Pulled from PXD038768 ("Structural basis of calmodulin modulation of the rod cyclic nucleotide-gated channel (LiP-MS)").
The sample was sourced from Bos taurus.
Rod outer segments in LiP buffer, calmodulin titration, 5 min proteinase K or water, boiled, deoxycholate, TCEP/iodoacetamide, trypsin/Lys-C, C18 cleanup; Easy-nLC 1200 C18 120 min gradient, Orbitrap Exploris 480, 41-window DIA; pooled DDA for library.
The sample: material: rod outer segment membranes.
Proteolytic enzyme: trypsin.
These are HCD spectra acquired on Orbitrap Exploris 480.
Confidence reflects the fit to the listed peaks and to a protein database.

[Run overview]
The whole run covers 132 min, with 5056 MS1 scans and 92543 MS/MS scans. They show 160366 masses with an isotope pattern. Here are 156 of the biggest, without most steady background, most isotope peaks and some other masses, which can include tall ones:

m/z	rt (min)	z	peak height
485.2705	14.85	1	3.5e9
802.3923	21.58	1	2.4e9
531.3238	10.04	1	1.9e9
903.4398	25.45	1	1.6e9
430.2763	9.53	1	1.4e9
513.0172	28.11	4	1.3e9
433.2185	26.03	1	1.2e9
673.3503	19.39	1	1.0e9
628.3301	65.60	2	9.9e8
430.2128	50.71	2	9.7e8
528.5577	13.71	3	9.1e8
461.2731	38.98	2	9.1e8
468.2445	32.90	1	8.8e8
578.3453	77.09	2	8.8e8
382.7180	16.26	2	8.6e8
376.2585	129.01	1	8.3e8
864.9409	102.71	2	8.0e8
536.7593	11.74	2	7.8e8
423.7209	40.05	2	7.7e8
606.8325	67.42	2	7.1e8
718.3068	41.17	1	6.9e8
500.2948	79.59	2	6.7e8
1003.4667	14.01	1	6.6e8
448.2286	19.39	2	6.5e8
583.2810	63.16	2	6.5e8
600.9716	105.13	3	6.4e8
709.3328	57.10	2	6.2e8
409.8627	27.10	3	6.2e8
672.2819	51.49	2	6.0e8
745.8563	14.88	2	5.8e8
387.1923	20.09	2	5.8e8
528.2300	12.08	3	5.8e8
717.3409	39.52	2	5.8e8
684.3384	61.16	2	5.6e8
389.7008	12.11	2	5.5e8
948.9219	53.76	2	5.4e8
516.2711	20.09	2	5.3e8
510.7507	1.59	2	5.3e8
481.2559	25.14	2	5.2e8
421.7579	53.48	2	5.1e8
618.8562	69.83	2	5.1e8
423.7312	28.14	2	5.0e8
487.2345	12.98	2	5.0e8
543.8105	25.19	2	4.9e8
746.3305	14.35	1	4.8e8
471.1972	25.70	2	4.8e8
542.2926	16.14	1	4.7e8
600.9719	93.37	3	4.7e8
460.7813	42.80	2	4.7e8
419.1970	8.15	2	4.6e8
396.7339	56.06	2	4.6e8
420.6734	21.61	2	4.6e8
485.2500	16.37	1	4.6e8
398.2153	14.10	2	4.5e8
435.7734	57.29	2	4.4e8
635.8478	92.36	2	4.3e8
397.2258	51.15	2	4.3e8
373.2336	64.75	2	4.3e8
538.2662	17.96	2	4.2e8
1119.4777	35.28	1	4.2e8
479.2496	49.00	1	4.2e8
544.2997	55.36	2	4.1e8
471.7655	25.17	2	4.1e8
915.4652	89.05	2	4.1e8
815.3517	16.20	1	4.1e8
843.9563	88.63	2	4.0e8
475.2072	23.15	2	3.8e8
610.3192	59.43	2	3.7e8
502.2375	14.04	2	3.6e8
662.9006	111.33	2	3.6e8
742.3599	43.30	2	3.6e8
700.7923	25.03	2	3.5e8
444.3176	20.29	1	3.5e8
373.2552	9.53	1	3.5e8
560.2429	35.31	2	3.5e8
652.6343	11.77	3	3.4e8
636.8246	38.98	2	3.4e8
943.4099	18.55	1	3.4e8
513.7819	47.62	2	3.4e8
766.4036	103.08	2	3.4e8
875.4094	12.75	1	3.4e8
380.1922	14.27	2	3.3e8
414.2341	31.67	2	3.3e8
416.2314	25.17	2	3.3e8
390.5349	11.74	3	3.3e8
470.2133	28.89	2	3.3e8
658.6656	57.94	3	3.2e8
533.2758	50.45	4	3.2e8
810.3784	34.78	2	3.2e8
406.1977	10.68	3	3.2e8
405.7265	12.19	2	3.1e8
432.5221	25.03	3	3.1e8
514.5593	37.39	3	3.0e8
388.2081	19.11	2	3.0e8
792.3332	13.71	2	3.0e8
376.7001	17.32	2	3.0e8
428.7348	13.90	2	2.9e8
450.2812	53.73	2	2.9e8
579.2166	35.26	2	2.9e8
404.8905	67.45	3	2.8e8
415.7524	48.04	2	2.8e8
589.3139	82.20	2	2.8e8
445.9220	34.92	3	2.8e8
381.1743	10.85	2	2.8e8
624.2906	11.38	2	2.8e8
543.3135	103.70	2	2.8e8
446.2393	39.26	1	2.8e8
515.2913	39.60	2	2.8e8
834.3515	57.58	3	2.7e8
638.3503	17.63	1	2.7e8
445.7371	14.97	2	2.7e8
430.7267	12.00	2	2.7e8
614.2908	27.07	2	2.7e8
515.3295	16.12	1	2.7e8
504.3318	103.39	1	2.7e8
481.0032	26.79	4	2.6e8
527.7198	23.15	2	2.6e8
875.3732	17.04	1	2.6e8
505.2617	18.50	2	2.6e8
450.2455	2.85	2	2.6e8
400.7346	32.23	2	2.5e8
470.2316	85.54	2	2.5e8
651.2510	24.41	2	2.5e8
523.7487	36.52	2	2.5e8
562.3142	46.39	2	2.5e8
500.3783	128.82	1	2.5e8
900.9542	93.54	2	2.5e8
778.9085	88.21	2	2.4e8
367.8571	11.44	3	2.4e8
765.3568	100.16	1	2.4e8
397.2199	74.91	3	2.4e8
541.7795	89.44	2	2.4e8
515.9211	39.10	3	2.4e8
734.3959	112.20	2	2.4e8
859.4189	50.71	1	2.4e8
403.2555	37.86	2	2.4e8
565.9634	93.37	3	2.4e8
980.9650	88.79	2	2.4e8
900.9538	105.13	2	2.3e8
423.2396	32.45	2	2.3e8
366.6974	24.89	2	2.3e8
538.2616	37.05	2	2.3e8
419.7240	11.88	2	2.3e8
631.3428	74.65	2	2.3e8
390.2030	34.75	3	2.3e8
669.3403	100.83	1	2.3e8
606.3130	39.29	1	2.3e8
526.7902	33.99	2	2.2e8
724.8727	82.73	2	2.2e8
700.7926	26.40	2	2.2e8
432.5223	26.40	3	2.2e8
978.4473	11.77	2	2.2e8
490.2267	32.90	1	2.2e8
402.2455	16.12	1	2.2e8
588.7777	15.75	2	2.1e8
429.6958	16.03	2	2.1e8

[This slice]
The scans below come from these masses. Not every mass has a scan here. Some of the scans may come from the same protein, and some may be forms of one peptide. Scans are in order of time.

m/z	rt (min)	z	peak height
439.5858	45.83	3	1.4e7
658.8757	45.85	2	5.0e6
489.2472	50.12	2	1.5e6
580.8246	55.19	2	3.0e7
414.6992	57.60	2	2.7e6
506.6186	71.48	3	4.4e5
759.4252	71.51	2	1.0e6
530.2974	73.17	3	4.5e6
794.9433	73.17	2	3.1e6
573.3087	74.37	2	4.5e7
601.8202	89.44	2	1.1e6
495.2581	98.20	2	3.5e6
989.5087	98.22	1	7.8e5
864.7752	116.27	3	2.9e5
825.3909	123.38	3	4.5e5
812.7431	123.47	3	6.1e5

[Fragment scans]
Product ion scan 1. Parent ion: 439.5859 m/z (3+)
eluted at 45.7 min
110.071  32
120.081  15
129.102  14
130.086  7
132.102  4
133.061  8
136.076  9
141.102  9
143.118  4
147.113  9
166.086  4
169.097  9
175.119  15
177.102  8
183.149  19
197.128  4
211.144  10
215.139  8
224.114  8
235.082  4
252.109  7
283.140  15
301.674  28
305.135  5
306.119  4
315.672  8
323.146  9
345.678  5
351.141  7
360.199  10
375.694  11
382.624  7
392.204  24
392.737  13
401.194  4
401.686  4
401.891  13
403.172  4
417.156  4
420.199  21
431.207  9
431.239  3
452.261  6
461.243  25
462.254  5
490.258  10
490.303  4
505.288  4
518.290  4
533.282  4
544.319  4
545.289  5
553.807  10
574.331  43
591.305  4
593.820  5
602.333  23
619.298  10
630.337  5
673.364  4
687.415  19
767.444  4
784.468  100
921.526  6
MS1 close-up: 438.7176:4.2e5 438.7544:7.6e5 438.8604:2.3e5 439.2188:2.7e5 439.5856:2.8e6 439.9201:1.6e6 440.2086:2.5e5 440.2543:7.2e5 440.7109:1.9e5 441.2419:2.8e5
Rank 1: LPANHPLLTGQR
Conf.: very high, 99%
Runners-up: n/a
Protein: V-type proton ATPase catalytic subunit A (ATP6V1A, P31404)
Peak assignments: 784.468 (y7) | 574.331 (y5) | 110.071 (imm H) | 461.243 (y4) | 602.333 (y11^2) | 420.199 (int(PANH)) | 183.149 (a2) | 687.415 (y6) | 283.140 (int(PAN)) | 175.119 (y1) | 392.737 (y7^2) | 401.891 (y11^3) | 211.144 (b2) | 553.807 (y10^2) | 360.199 (y3) | 169.097 (int(PA)) | 141.102 (int(PA-28)) | 323.146 (int(ANH)) | 215.139 (int(LT)) | 224.114 (int(NH-28)) | 315.672 (b6^2) | 252.109 (int(NH)) | 452.261 (y8-18^2) | 921.526 (y8) | 593.820 (y11-17^2) | 630.337 (b6) | 545.289 (y10-17^2) | 518.290 (y9^2) | 505.288 (a5) | 533.282 (b5) | 767.444 (y7-17) | 197.128 (int(LT-18))

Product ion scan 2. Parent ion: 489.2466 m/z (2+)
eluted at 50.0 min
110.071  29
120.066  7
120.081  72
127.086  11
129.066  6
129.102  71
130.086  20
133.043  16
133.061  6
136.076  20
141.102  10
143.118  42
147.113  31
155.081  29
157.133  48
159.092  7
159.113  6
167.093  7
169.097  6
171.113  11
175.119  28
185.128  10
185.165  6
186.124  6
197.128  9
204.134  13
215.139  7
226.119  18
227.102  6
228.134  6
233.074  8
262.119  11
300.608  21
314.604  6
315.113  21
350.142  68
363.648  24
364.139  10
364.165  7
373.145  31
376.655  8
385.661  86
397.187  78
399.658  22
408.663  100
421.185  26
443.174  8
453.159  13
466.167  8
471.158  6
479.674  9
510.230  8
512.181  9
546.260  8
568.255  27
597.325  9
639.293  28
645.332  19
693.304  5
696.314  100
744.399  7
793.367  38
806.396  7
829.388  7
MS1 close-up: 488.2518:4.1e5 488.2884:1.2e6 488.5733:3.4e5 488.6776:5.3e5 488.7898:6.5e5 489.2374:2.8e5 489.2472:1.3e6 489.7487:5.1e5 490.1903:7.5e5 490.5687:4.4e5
Rank 1: AIPGAFGC[+57.0215]GK
Conf.: very high, 99%
Runners-up: n/a
Protein: V-type proton ATPase catalytic subunit A (ATP6V1A, P31404)
Peak assignments: 696.314 (y7) | 397.187 (y8^2) | 120.081 (imm F) | 129.102 (y1-18) | 157.133 (a2) | 793.367 (y8) | 147.113 (y1) | 639.293 (y6) | 568.255 (y5) | 421.185 (y4) | 130.086 (y1-17) | 226.119 (int(PGA)) | 133.043 (imm C(cam)) | 204.134 (y2) | 185.128 (b2) | 364.165 (y3) | 186.124 (y2-18)

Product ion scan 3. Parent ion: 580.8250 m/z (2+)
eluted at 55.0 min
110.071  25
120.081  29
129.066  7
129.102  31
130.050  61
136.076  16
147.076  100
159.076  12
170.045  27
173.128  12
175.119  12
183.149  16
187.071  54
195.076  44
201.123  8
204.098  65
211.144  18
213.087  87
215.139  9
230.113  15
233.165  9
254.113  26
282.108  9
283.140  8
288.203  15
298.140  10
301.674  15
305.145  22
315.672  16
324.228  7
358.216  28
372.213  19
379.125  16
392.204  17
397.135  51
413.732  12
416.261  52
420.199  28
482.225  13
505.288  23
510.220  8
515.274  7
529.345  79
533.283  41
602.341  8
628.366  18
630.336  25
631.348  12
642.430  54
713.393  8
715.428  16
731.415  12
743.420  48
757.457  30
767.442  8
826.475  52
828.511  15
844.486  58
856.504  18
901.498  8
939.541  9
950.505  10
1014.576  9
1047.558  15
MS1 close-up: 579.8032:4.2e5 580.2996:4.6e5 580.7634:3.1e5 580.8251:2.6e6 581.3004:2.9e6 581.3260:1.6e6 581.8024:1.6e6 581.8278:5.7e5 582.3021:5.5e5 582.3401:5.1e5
Compared with scan 1, the neutral mass is about 156.10 Da lighter. The peaks in common include that scan's b2, b5, b6 and b6^2. Shifted by that mass: scan 1's y3 to 204.098 (y2 here), y4 to 305.145 (y3 here), y7 to 628.366 (y6 here).
Rank 1: LPANHPLLTGQ
Conf.: very high, 99%
Runners-up: n/a
Protein: V-type proton ATPase catalytic subunit A (ATP6V1A, P31404)
Peak assignments: 147.076 (y1) | 204.098 (y2) | 130.050 (y1-17) | 187.071 (y2-17) | 743.420 (b7) | 533.283 (b5) | 420.199 (int(PANH)) | 630.336 (b6) | 110.071 (imm H) | 505.288 (a5) | 305.145 (y3) | 372.213 (b7^2) | 856.504 (b8) | 211.144 (b2) | 628.366 (y6) | 183.149 (a2) | 315.672 (b6^2) | 715.428 (a7) | 1047.558 (y10) | 828.511 (a8) | 950.505 (y9) | 939.541 (b9-18) | 1014.576 (b10) | 602.341 (a6) | 283.140 (int(PAN)) | 324.228 (int(PLL)) | 515.274 (b5-18) | 129.066 (y1-18)

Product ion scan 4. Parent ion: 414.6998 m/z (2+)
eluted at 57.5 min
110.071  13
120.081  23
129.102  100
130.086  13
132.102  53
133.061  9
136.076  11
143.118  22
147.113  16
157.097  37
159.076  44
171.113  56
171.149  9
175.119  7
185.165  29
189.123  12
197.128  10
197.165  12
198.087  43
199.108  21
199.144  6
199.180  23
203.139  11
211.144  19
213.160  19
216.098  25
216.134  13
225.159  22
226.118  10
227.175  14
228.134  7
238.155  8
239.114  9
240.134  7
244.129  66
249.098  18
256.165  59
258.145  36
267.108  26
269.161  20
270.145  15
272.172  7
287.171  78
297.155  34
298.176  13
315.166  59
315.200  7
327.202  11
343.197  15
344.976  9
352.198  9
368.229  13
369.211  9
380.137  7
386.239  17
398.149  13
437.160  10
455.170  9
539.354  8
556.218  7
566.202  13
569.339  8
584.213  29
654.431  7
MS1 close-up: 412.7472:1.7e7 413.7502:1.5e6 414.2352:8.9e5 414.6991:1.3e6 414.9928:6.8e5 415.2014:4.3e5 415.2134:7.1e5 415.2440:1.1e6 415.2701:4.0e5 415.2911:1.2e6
Rank 1: EHMGEIL
Conf.: moderate, 75%
Runners-up: n/a
Protein: V-type proton ATPase catalytic subunit A (ATP6V1A, P31404), if the peptide is right
Peak assignments: 132.102 (y1) | 584.213 (b5) | 267.108 (b2) | 249.098 (b2-18) | 227.175 (y2-18) | 398.149 (b3) | 566.202 (b5-18) | 110.071 (imm H) | 437.160 (b4-18) | 455.170 (b4) | 239.114 (a2) | 380.137 (b3-18) | 556.218 (a5)

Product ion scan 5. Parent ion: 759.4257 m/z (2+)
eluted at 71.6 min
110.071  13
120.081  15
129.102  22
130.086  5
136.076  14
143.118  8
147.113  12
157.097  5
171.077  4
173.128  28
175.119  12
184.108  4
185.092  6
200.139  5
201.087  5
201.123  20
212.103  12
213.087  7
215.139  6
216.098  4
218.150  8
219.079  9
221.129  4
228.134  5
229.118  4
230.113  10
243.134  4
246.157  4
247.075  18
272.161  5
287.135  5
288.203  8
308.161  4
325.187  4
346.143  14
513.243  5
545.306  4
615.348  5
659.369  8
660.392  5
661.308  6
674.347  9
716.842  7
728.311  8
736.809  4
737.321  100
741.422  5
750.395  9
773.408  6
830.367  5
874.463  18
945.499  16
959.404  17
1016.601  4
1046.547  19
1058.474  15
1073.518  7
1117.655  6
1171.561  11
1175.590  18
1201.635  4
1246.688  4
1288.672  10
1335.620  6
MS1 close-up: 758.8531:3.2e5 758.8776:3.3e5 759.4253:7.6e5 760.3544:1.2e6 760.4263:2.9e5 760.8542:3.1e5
Rank 1: SLAETDKITLEVAK
Conf.: very high, 99%
Runners-up: n/a
Protein: V-type proton ATPase catalytic subunit A (ATP6V1A, P31404)
Peak assignments: 173.128 (a2) | 129.102 (y1-18) | 201.123 (b2) | 147.113 (y1) | 659.369 (y12^2) | 218.150 (y2) | 1117.655 (y10) | 200.139 (y2-18) | 272.161 (b3) | 130.086 (y1-17) | 660.392 (y6) | 1246.688 (y11) | 1201.635 (b11) | 1016.601 (y9)

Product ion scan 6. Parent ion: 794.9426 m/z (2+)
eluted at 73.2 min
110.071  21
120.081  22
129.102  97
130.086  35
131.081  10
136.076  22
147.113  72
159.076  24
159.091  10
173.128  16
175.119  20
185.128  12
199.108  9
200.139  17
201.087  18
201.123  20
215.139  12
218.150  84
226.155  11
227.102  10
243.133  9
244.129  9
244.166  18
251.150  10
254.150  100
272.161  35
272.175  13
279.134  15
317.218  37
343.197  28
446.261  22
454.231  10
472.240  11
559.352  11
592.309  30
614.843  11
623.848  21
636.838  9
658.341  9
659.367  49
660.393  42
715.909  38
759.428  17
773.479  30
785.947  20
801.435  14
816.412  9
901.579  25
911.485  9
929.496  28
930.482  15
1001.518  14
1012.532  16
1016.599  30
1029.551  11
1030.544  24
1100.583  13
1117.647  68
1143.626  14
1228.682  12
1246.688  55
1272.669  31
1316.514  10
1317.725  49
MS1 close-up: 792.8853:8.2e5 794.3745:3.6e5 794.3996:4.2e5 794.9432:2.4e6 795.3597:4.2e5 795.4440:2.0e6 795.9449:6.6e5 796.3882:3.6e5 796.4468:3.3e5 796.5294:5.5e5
Relative to scan 5, this peptide measures about 71.03 Da heavier. Recurring here: scan 5's y1, y2, y6, y9, y10, y11 and y12^2. Moved by the same mass: that scan's b2 to 272.161 (b3 here), b3 to 343.197 (b4 here), b11 to 1272.669 (b12 here).
Rank 1: ASLAETDKITLEVAK
Conf.: very high, 99%
Runners-up: n/a
Protein: V-type proton ATPase catalytic subunit A (ATP6V1A, P31404)
Peak assignments: 254.150 (b3-18) | 129.102 (y1-18) | 218.150 (y2) | 147.113 (y1) | 1117.647 (y10) | 1246.688 (y11) | 659.367 (y12^2) | 1317.725 (y12) | 660.393 (y6) | 715.909 (y13^2) | 317.218 (y3) | 130.086 (y1-17) | 272.161 (b3) | 1272.669 (b12) | 773.479 (y7) | 1016.599 (y9) | 343.197 (b4) | 929.496 (b9) | 901.579 (y8) | 159.076 (b2) | 1030.544 (b10) | 446.261 (y4) | 623.848 (y11^2) | 201.123 (y2-17) | 201.087 (int(AE)) | 244.166 (a3) | 200.139 (y2-18) | 759.428 (y14^2) | 1012.532 (b10-18) | 1143.626 (b11) | 215.139 (int(IT)) | 185.128 (int(LA)) | 1228.682 (y11-18) | 472.240 (b5) | 614.843 (y11-18^2) | 131.081 (a2) | 454.231 (b5-18) | 243.133 (int(LE)) | 636.838 (b12^2) | 244.129 (int(DK)) | 911.485 (b9-18) | 816.412 (b8)

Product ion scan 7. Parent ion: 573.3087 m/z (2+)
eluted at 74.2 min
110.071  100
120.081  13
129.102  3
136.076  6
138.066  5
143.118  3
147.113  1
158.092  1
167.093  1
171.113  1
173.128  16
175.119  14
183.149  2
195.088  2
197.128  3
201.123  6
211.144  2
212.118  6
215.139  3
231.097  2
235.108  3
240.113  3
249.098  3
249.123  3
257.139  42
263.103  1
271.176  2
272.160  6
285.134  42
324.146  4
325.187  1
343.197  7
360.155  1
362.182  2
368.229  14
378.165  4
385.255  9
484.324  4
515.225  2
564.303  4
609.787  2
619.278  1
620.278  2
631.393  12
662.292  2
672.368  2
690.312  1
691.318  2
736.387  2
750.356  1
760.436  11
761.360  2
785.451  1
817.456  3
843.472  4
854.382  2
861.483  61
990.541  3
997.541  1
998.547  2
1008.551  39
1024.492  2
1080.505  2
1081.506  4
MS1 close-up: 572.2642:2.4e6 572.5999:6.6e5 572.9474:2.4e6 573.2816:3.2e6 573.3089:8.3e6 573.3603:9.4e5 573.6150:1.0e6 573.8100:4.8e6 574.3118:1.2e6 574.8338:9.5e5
Rank 1: HFTEFVPLR
Conf.: very high, 99%
Runners-up: n/a
Protein: V-type proton ATPase catalytic subunit A (ATP6V1A, P31404)
Peak assignments: 110.071 (imm H) | 861.483 (y7) | 285.134 (b2) | 257.139 (a2) | 1008.551 (y8) | 175.119 (y1) | 368.229 (y3-17) | 120.081 (imm F) | 631.393 (y5) | 760.436 (y6) | 385.255 (y3) | 564.303 (parent-18^2) | 378.165 (int(FTE)) | 843.472 (y7-18) | 484.324 (y4) | 197.128 (int(VP)) | 249.123 (int(FT)) | 990.541 (y8-18) | 183.149 (int(PL-28)) | 761.360 (b6) | 231.097 (int(TE)) | 662.292 (b5) | 211.144 (int(PL)) | 271.176 (y2-17) | 515.225 (b4) | 158.092 (y1-17) | 360.155 (int(FTE-18))

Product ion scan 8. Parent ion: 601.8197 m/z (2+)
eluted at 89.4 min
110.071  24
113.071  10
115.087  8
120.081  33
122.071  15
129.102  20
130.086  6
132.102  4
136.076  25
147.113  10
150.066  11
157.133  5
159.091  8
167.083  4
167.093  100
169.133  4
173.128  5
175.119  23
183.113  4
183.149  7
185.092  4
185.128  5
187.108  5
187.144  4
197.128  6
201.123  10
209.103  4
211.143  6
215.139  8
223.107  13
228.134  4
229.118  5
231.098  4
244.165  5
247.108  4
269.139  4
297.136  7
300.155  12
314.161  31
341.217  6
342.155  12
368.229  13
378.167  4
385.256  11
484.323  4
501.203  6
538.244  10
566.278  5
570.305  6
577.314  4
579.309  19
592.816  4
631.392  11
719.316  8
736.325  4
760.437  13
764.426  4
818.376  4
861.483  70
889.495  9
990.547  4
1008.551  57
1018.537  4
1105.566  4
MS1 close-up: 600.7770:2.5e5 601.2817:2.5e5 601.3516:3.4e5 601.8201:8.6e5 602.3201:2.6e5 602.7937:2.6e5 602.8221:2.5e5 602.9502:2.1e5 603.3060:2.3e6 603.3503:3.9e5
Relative to scan 7, this peptide measures about 57.02 Da heavier. Shared peaks include that scan's y1, y3, y4, y5, y6, y7 and y8. Moved by the same mass: that scan's b2 to 342.155, b5 to 719.316, b6 to 818.376.
Rank 1: H[+57.0215]FTEFVPLR
Conf.: moderate, 75%
Runners-up: [+57.0215]-HFTEFVPLR - very low, 15%
The doubt is over which residue is modified.
Protein: V-type proton ATPase catalytic subunit A (ATP6V1A, P31404)
Peak assignments under the best match: 167.093 (a1) | 861.483 (y7) | 1008.551 (y8) | 120.081 (imm F) | 314.161 (a2) | 110.071 (imm H) | 175.119 (y1) | 760.437 (y6) | 368.229 (y3-17) | 342.155 (b2) | 631.392 (y5) | 385.256 (y3) | 719.316 (b5) | 183.149 (int(PL-28)) | 197.128 (int(VP)) | 211.143 (int(PL)) | 592.816 (parent-18^2) | 169.133 (int(VP-28)) | 378.167 (int(FTE)) | 484.323 (y4) | 990.547 (y8-18) | 818.376 (b6) | 231.098 (int(TE))

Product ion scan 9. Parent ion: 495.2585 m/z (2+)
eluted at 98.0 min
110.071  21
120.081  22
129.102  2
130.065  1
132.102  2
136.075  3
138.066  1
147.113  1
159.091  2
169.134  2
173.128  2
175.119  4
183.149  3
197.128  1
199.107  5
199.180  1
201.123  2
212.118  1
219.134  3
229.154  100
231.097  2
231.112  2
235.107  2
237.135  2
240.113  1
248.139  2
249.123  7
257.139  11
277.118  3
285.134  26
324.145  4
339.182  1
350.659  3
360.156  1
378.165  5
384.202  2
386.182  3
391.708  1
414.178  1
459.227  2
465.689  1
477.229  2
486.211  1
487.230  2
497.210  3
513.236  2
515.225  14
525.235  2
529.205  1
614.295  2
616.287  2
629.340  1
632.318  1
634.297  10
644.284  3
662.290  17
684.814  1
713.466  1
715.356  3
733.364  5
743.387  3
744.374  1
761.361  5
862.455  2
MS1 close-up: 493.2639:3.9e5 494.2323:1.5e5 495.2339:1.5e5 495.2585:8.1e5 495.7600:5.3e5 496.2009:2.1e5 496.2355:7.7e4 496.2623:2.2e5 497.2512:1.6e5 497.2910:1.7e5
Relative to scan 7, this peptide measures about 156.10 Da lighter. Shared peaks include scan 7's b2, b4, b5 and b6. Shifted by that mass: scan 7's y3 to 229.154 (y2 here).
Rank 1: HFTEFVPL
Conf.: very high, 98%
Runners-up: n/a
Protein: V-type proton ATPase catalytic subunit A (ATP6V1A, P31404)
Peak assignments: 229.154 (y2) | 285.134 (b2) | 120.081 (imm F) | 110.071 (imm H) | 662.290 (b5) | 515.225 (b4) | 257.139 (a2) | 634.297 (a5) | 249.123 (int(FT)) | 761.361 (b6) | 378.165 (int(FTE)) | 733.364 (a6) | 644.284 (b5-18) | 497.210 (b4-18) | 277.118 (int(EF)) | 386.182 (b3) | 132.102 (y1) | 231.112 (int(FT-18)) | 231.097 (int(TE)) | 525.235 (int(FTEF)) | 487.230 (a4) | 169.134 (int(VP-28)) | 197.128 (int(VP)) | 360.156 (int(FTE-18))

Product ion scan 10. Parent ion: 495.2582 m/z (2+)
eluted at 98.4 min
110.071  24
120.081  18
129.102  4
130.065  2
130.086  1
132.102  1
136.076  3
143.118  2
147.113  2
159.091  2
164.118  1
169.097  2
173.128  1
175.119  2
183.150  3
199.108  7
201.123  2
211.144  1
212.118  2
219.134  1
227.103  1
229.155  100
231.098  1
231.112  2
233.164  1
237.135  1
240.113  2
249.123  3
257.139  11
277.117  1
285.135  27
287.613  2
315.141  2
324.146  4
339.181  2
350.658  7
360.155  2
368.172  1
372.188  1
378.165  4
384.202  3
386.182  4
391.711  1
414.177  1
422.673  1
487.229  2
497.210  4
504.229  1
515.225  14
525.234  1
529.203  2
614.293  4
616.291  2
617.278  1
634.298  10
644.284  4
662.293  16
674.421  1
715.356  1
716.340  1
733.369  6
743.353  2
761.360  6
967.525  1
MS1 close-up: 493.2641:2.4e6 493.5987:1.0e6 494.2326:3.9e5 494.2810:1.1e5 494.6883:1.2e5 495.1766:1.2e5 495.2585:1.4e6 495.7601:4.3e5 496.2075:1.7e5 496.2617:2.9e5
Same precursor as scan 9 and at about the same time. Recurring here: that scan's b2, b3, b4, b5, b6, y1 and y2.
Rank 1: HFTEFVPL
Conf.: very high, 99%
Runners-up: n/a
Protein: V-type proton ATPase catalytic subunit A (ATP6V1A, P31404)
Peak assignments: 229.155 (y2) | 285.135 (b2) | 110.071 (imm H) | 120.081 (imm F) | 662.293 (b5) | 515.225 (b4) | 257.139 (a2) | 634.298 (a5) | 733.369 (a6) | 761.360 (b6) | 378.165 (int(FTE)) | 497.210 (b4-18) | 644.284 (b5-18) | 386.182 (b3) | 249.123 (int(FT)) | 487.229 (a4) | 360.155 (int(FTE-18)) | 743.353 (b6-18) | 231.112 (int(FT-18)) | 368.172 (b3-18) | 277.117 (int(EF)) | 231.098 (int(TE)) | 132.102 (y1) | 211.144 (y2-18) | 525.234 (int(FTEF))

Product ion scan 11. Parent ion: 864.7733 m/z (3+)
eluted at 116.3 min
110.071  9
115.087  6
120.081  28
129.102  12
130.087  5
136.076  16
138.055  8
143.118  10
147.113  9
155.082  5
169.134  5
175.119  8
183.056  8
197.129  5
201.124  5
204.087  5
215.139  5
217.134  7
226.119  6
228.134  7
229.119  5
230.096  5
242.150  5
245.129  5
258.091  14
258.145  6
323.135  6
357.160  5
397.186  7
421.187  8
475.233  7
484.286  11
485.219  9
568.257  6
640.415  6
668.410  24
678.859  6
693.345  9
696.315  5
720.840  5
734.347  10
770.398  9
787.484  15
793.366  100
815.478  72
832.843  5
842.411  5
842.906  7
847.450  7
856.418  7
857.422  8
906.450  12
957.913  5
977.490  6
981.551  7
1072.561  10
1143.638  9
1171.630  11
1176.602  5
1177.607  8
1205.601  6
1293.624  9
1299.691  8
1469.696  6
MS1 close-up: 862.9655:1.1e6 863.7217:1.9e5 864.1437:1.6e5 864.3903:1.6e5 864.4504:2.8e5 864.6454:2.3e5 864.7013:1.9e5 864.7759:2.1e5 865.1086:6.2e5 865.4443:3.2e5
Compared with scan 2, this peptide measures about 1614.82 Da heavier. Shared peaks include scan 2's y1, y4, y5, y7, y8 and y8^2.
Rank 1: RVLDALFPC[+57.0215]VQGGTTAIPGAFGC[+57.0215]GK
Conf.: very high, 99%
Runners-up: n/a
Protein: V-type proton ATPase catalytic subunit A (ATP6V1A, P31404)
Peak assignments: 793.366 (y8) | 815.478 (b7) | 120.081 (b2-17^2) | 668.410 (b6) | 787.484 (a7) | 258.091 (int(PC[+57.0215])) | 129.102 (y1-18) | 906.450 (y9) | 1171.630 (b10) | 484.286 (b4) | 1072.561 (b9) | 1293.624 (y14) | 147.113 (y1) | 1143.638 (a10) | 485.219 (int(PC[+57.0215]VQ)) | 1299.691 (b11) | 421.187 (y4) | 217.134 (int(FP-28)) | 397.186 (y8^2) | 228.134 (int(VQ)) | 977.490 (y10) | 678.859 (b12^2) | 568.257 (y5) | 640.415 (a6) | 226.119 (int(PGA)) | 357.160 (int(PC[+57.0215]V)) | 155.082 (int(PG)) | 245.129 (int(FP)) | 230.096 (int(PC[+57.0215]-28)) | 201.124 (int(LD-28)) | 229.119 (int(LD)) | 130.087 (y1-17) | 696.315 (y7)

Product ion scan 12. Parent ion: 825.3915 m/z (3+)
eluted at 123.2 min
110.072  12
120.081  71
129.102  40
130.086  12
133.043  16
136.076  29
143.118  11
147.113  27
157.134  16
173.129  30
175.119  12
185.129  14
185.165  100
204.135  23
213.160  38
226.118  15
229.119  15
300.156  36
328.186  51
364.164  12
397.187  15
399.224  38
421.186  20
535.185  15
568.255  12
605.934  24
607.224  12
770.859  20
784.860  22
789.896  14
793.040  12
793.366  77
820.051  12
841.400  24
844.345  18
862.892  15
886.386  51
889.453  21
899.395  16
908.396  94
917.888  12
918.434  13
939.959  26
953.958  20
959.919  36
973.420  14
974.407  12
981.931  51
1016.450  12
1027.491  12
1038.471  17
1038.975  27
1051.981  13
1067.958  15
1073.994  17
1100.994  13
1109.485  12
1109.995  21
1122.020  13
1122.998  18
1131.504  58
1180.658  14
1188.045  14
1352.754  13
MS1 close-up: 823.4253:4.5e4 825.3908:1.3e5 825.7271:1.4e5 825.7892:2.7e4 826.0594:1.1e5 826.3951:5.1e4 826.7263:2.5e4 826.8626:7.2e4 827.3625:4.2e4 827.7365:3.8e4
Rank 1: no reliable match

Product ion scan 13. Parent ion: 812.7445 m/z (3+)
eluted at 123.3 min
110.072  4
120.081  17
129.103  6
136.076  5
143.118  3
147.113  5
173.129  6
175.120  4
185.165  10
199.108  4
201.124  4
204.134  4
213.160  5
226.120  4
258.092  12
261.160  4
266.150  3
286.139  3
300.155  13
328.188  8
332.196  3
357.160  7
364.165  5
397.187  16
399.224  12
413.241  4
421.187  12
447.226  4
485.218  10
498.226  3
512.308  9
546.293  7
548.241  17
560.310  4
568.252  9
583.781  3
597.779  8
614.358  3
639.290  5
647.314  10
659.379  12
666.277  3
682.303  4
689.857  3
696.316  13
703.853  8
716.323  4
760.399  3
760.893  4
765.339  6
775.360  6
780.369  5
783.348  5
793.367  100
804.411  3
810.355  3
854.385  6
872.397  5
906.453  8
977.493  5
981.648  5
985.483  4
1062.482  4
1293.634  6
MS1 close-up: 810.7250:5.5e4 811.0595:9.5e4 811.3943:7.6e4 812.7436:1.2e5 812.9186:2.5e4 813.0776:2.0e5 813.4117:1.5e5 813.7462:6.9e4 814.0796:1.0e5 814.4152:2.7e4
Compared with scan 11, this peptide measures about 156.09 Da lighter. The peaks in common include that scan's y4, y5, y7, y8, y8^2, y9, y10 and y14. Shifted by that mass: that scan's b7 to 659.379 (b6 here).
Rank 1: VLDALFPC[+57.0215]VQGGTTAIPGAFGC[+57.0215]GK
Conf.: high, 90%
Runners-up: n/a
Protein: V-type proton ATPase catalytic subunit A (ATP6V1A, P31404)
Peak assignments: 793.367 (y8) | 120.081 (imm F) | 397.187 (y8^2) | 300.155 (int(LDA)) | 696.316 (y7) | 399.224 (b4) | 659.379 (b6) | 421.187 (y4) | 258.092 (int(PC[+57.0215])) | 185.165 (a2) | 647.314 (y14^2) | 485.218 (int(PC[+57.0215]VQ)) | 568.252 (y5) | 512.308 (b5) | 906.453 (y9) | 328.188 (b3) | 357.160 (int(PC[+57.0215]V)) | 129.103 (y1-18) | 1293.634 (y14) | 977.493 (y10) | 213.160 (b2) | 364.165 (y3) | 639.290 (y6) | 147.113 (y1) | 447.226 (int(DALF)) | 226.120 (int(PGA)) | 413.241 (int(LDAL)) | 261.160 (int(LF)) | 204.134 (y2) | 332.196 (int(ALF))

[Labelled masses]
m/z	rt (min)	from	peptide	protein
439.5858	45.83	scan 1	LPANHPLLTGQR	ATP6V1A
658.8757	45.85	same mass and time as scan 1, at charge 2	LPANHPLLTGQR	ATP6V1A
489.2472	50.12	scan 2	AIPGAFGC[+57.0215]GK	ATP6V1A
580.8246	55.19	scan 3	LPANHPLLTGQ	ATP6V1A
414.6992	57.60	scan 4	EHMGEIL (uncertain)	ATP6V1A, if the peptide is right
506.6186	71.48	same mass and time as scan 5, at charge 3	SLAETDKITLEVAK	ATP6V1A
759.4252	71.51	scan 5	SLAETDKITLEVAK	ATP6V1A
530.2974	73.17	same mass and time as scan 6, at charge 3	ASLAETDKITLEVAK	ATP6V1A
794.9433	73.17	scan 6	ASLAETDKITLEVAK	ATP6V1A
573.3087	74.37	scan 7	HFTEFVPLR	ATP6V1A
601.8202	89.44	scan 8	H[+57.0215]FTEFVPLR (site uncertain)	ATP6V1A
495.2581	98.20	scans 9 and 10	HFTEFVPL	ATP6V1A
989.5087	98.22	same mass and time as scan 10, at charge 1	HFTEFVPL	ATP6V1A
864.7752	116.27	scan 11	RVLDALFPC[+57.0215]VQGGTTAIPGAFGC[+57.0215]GK	ATP6V1A
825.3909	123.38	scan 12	unknown	-
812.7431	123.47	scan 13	VLDALFPC[+57.0215]VQGGTTAIPGAFGC[+57.0215]GK	ATP6V1A

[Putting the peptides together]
- Scans 1, 2, 3, 5, 6, 7, 8, 9, 10, 11 and 13: 9 peptides of V-type proton ATPase catalytic subunit A (ATP6V1A, P31404). These scans cover residues 221-256, 468-476 and 499-513 of its 617 residues. Scan 4 may belong here too.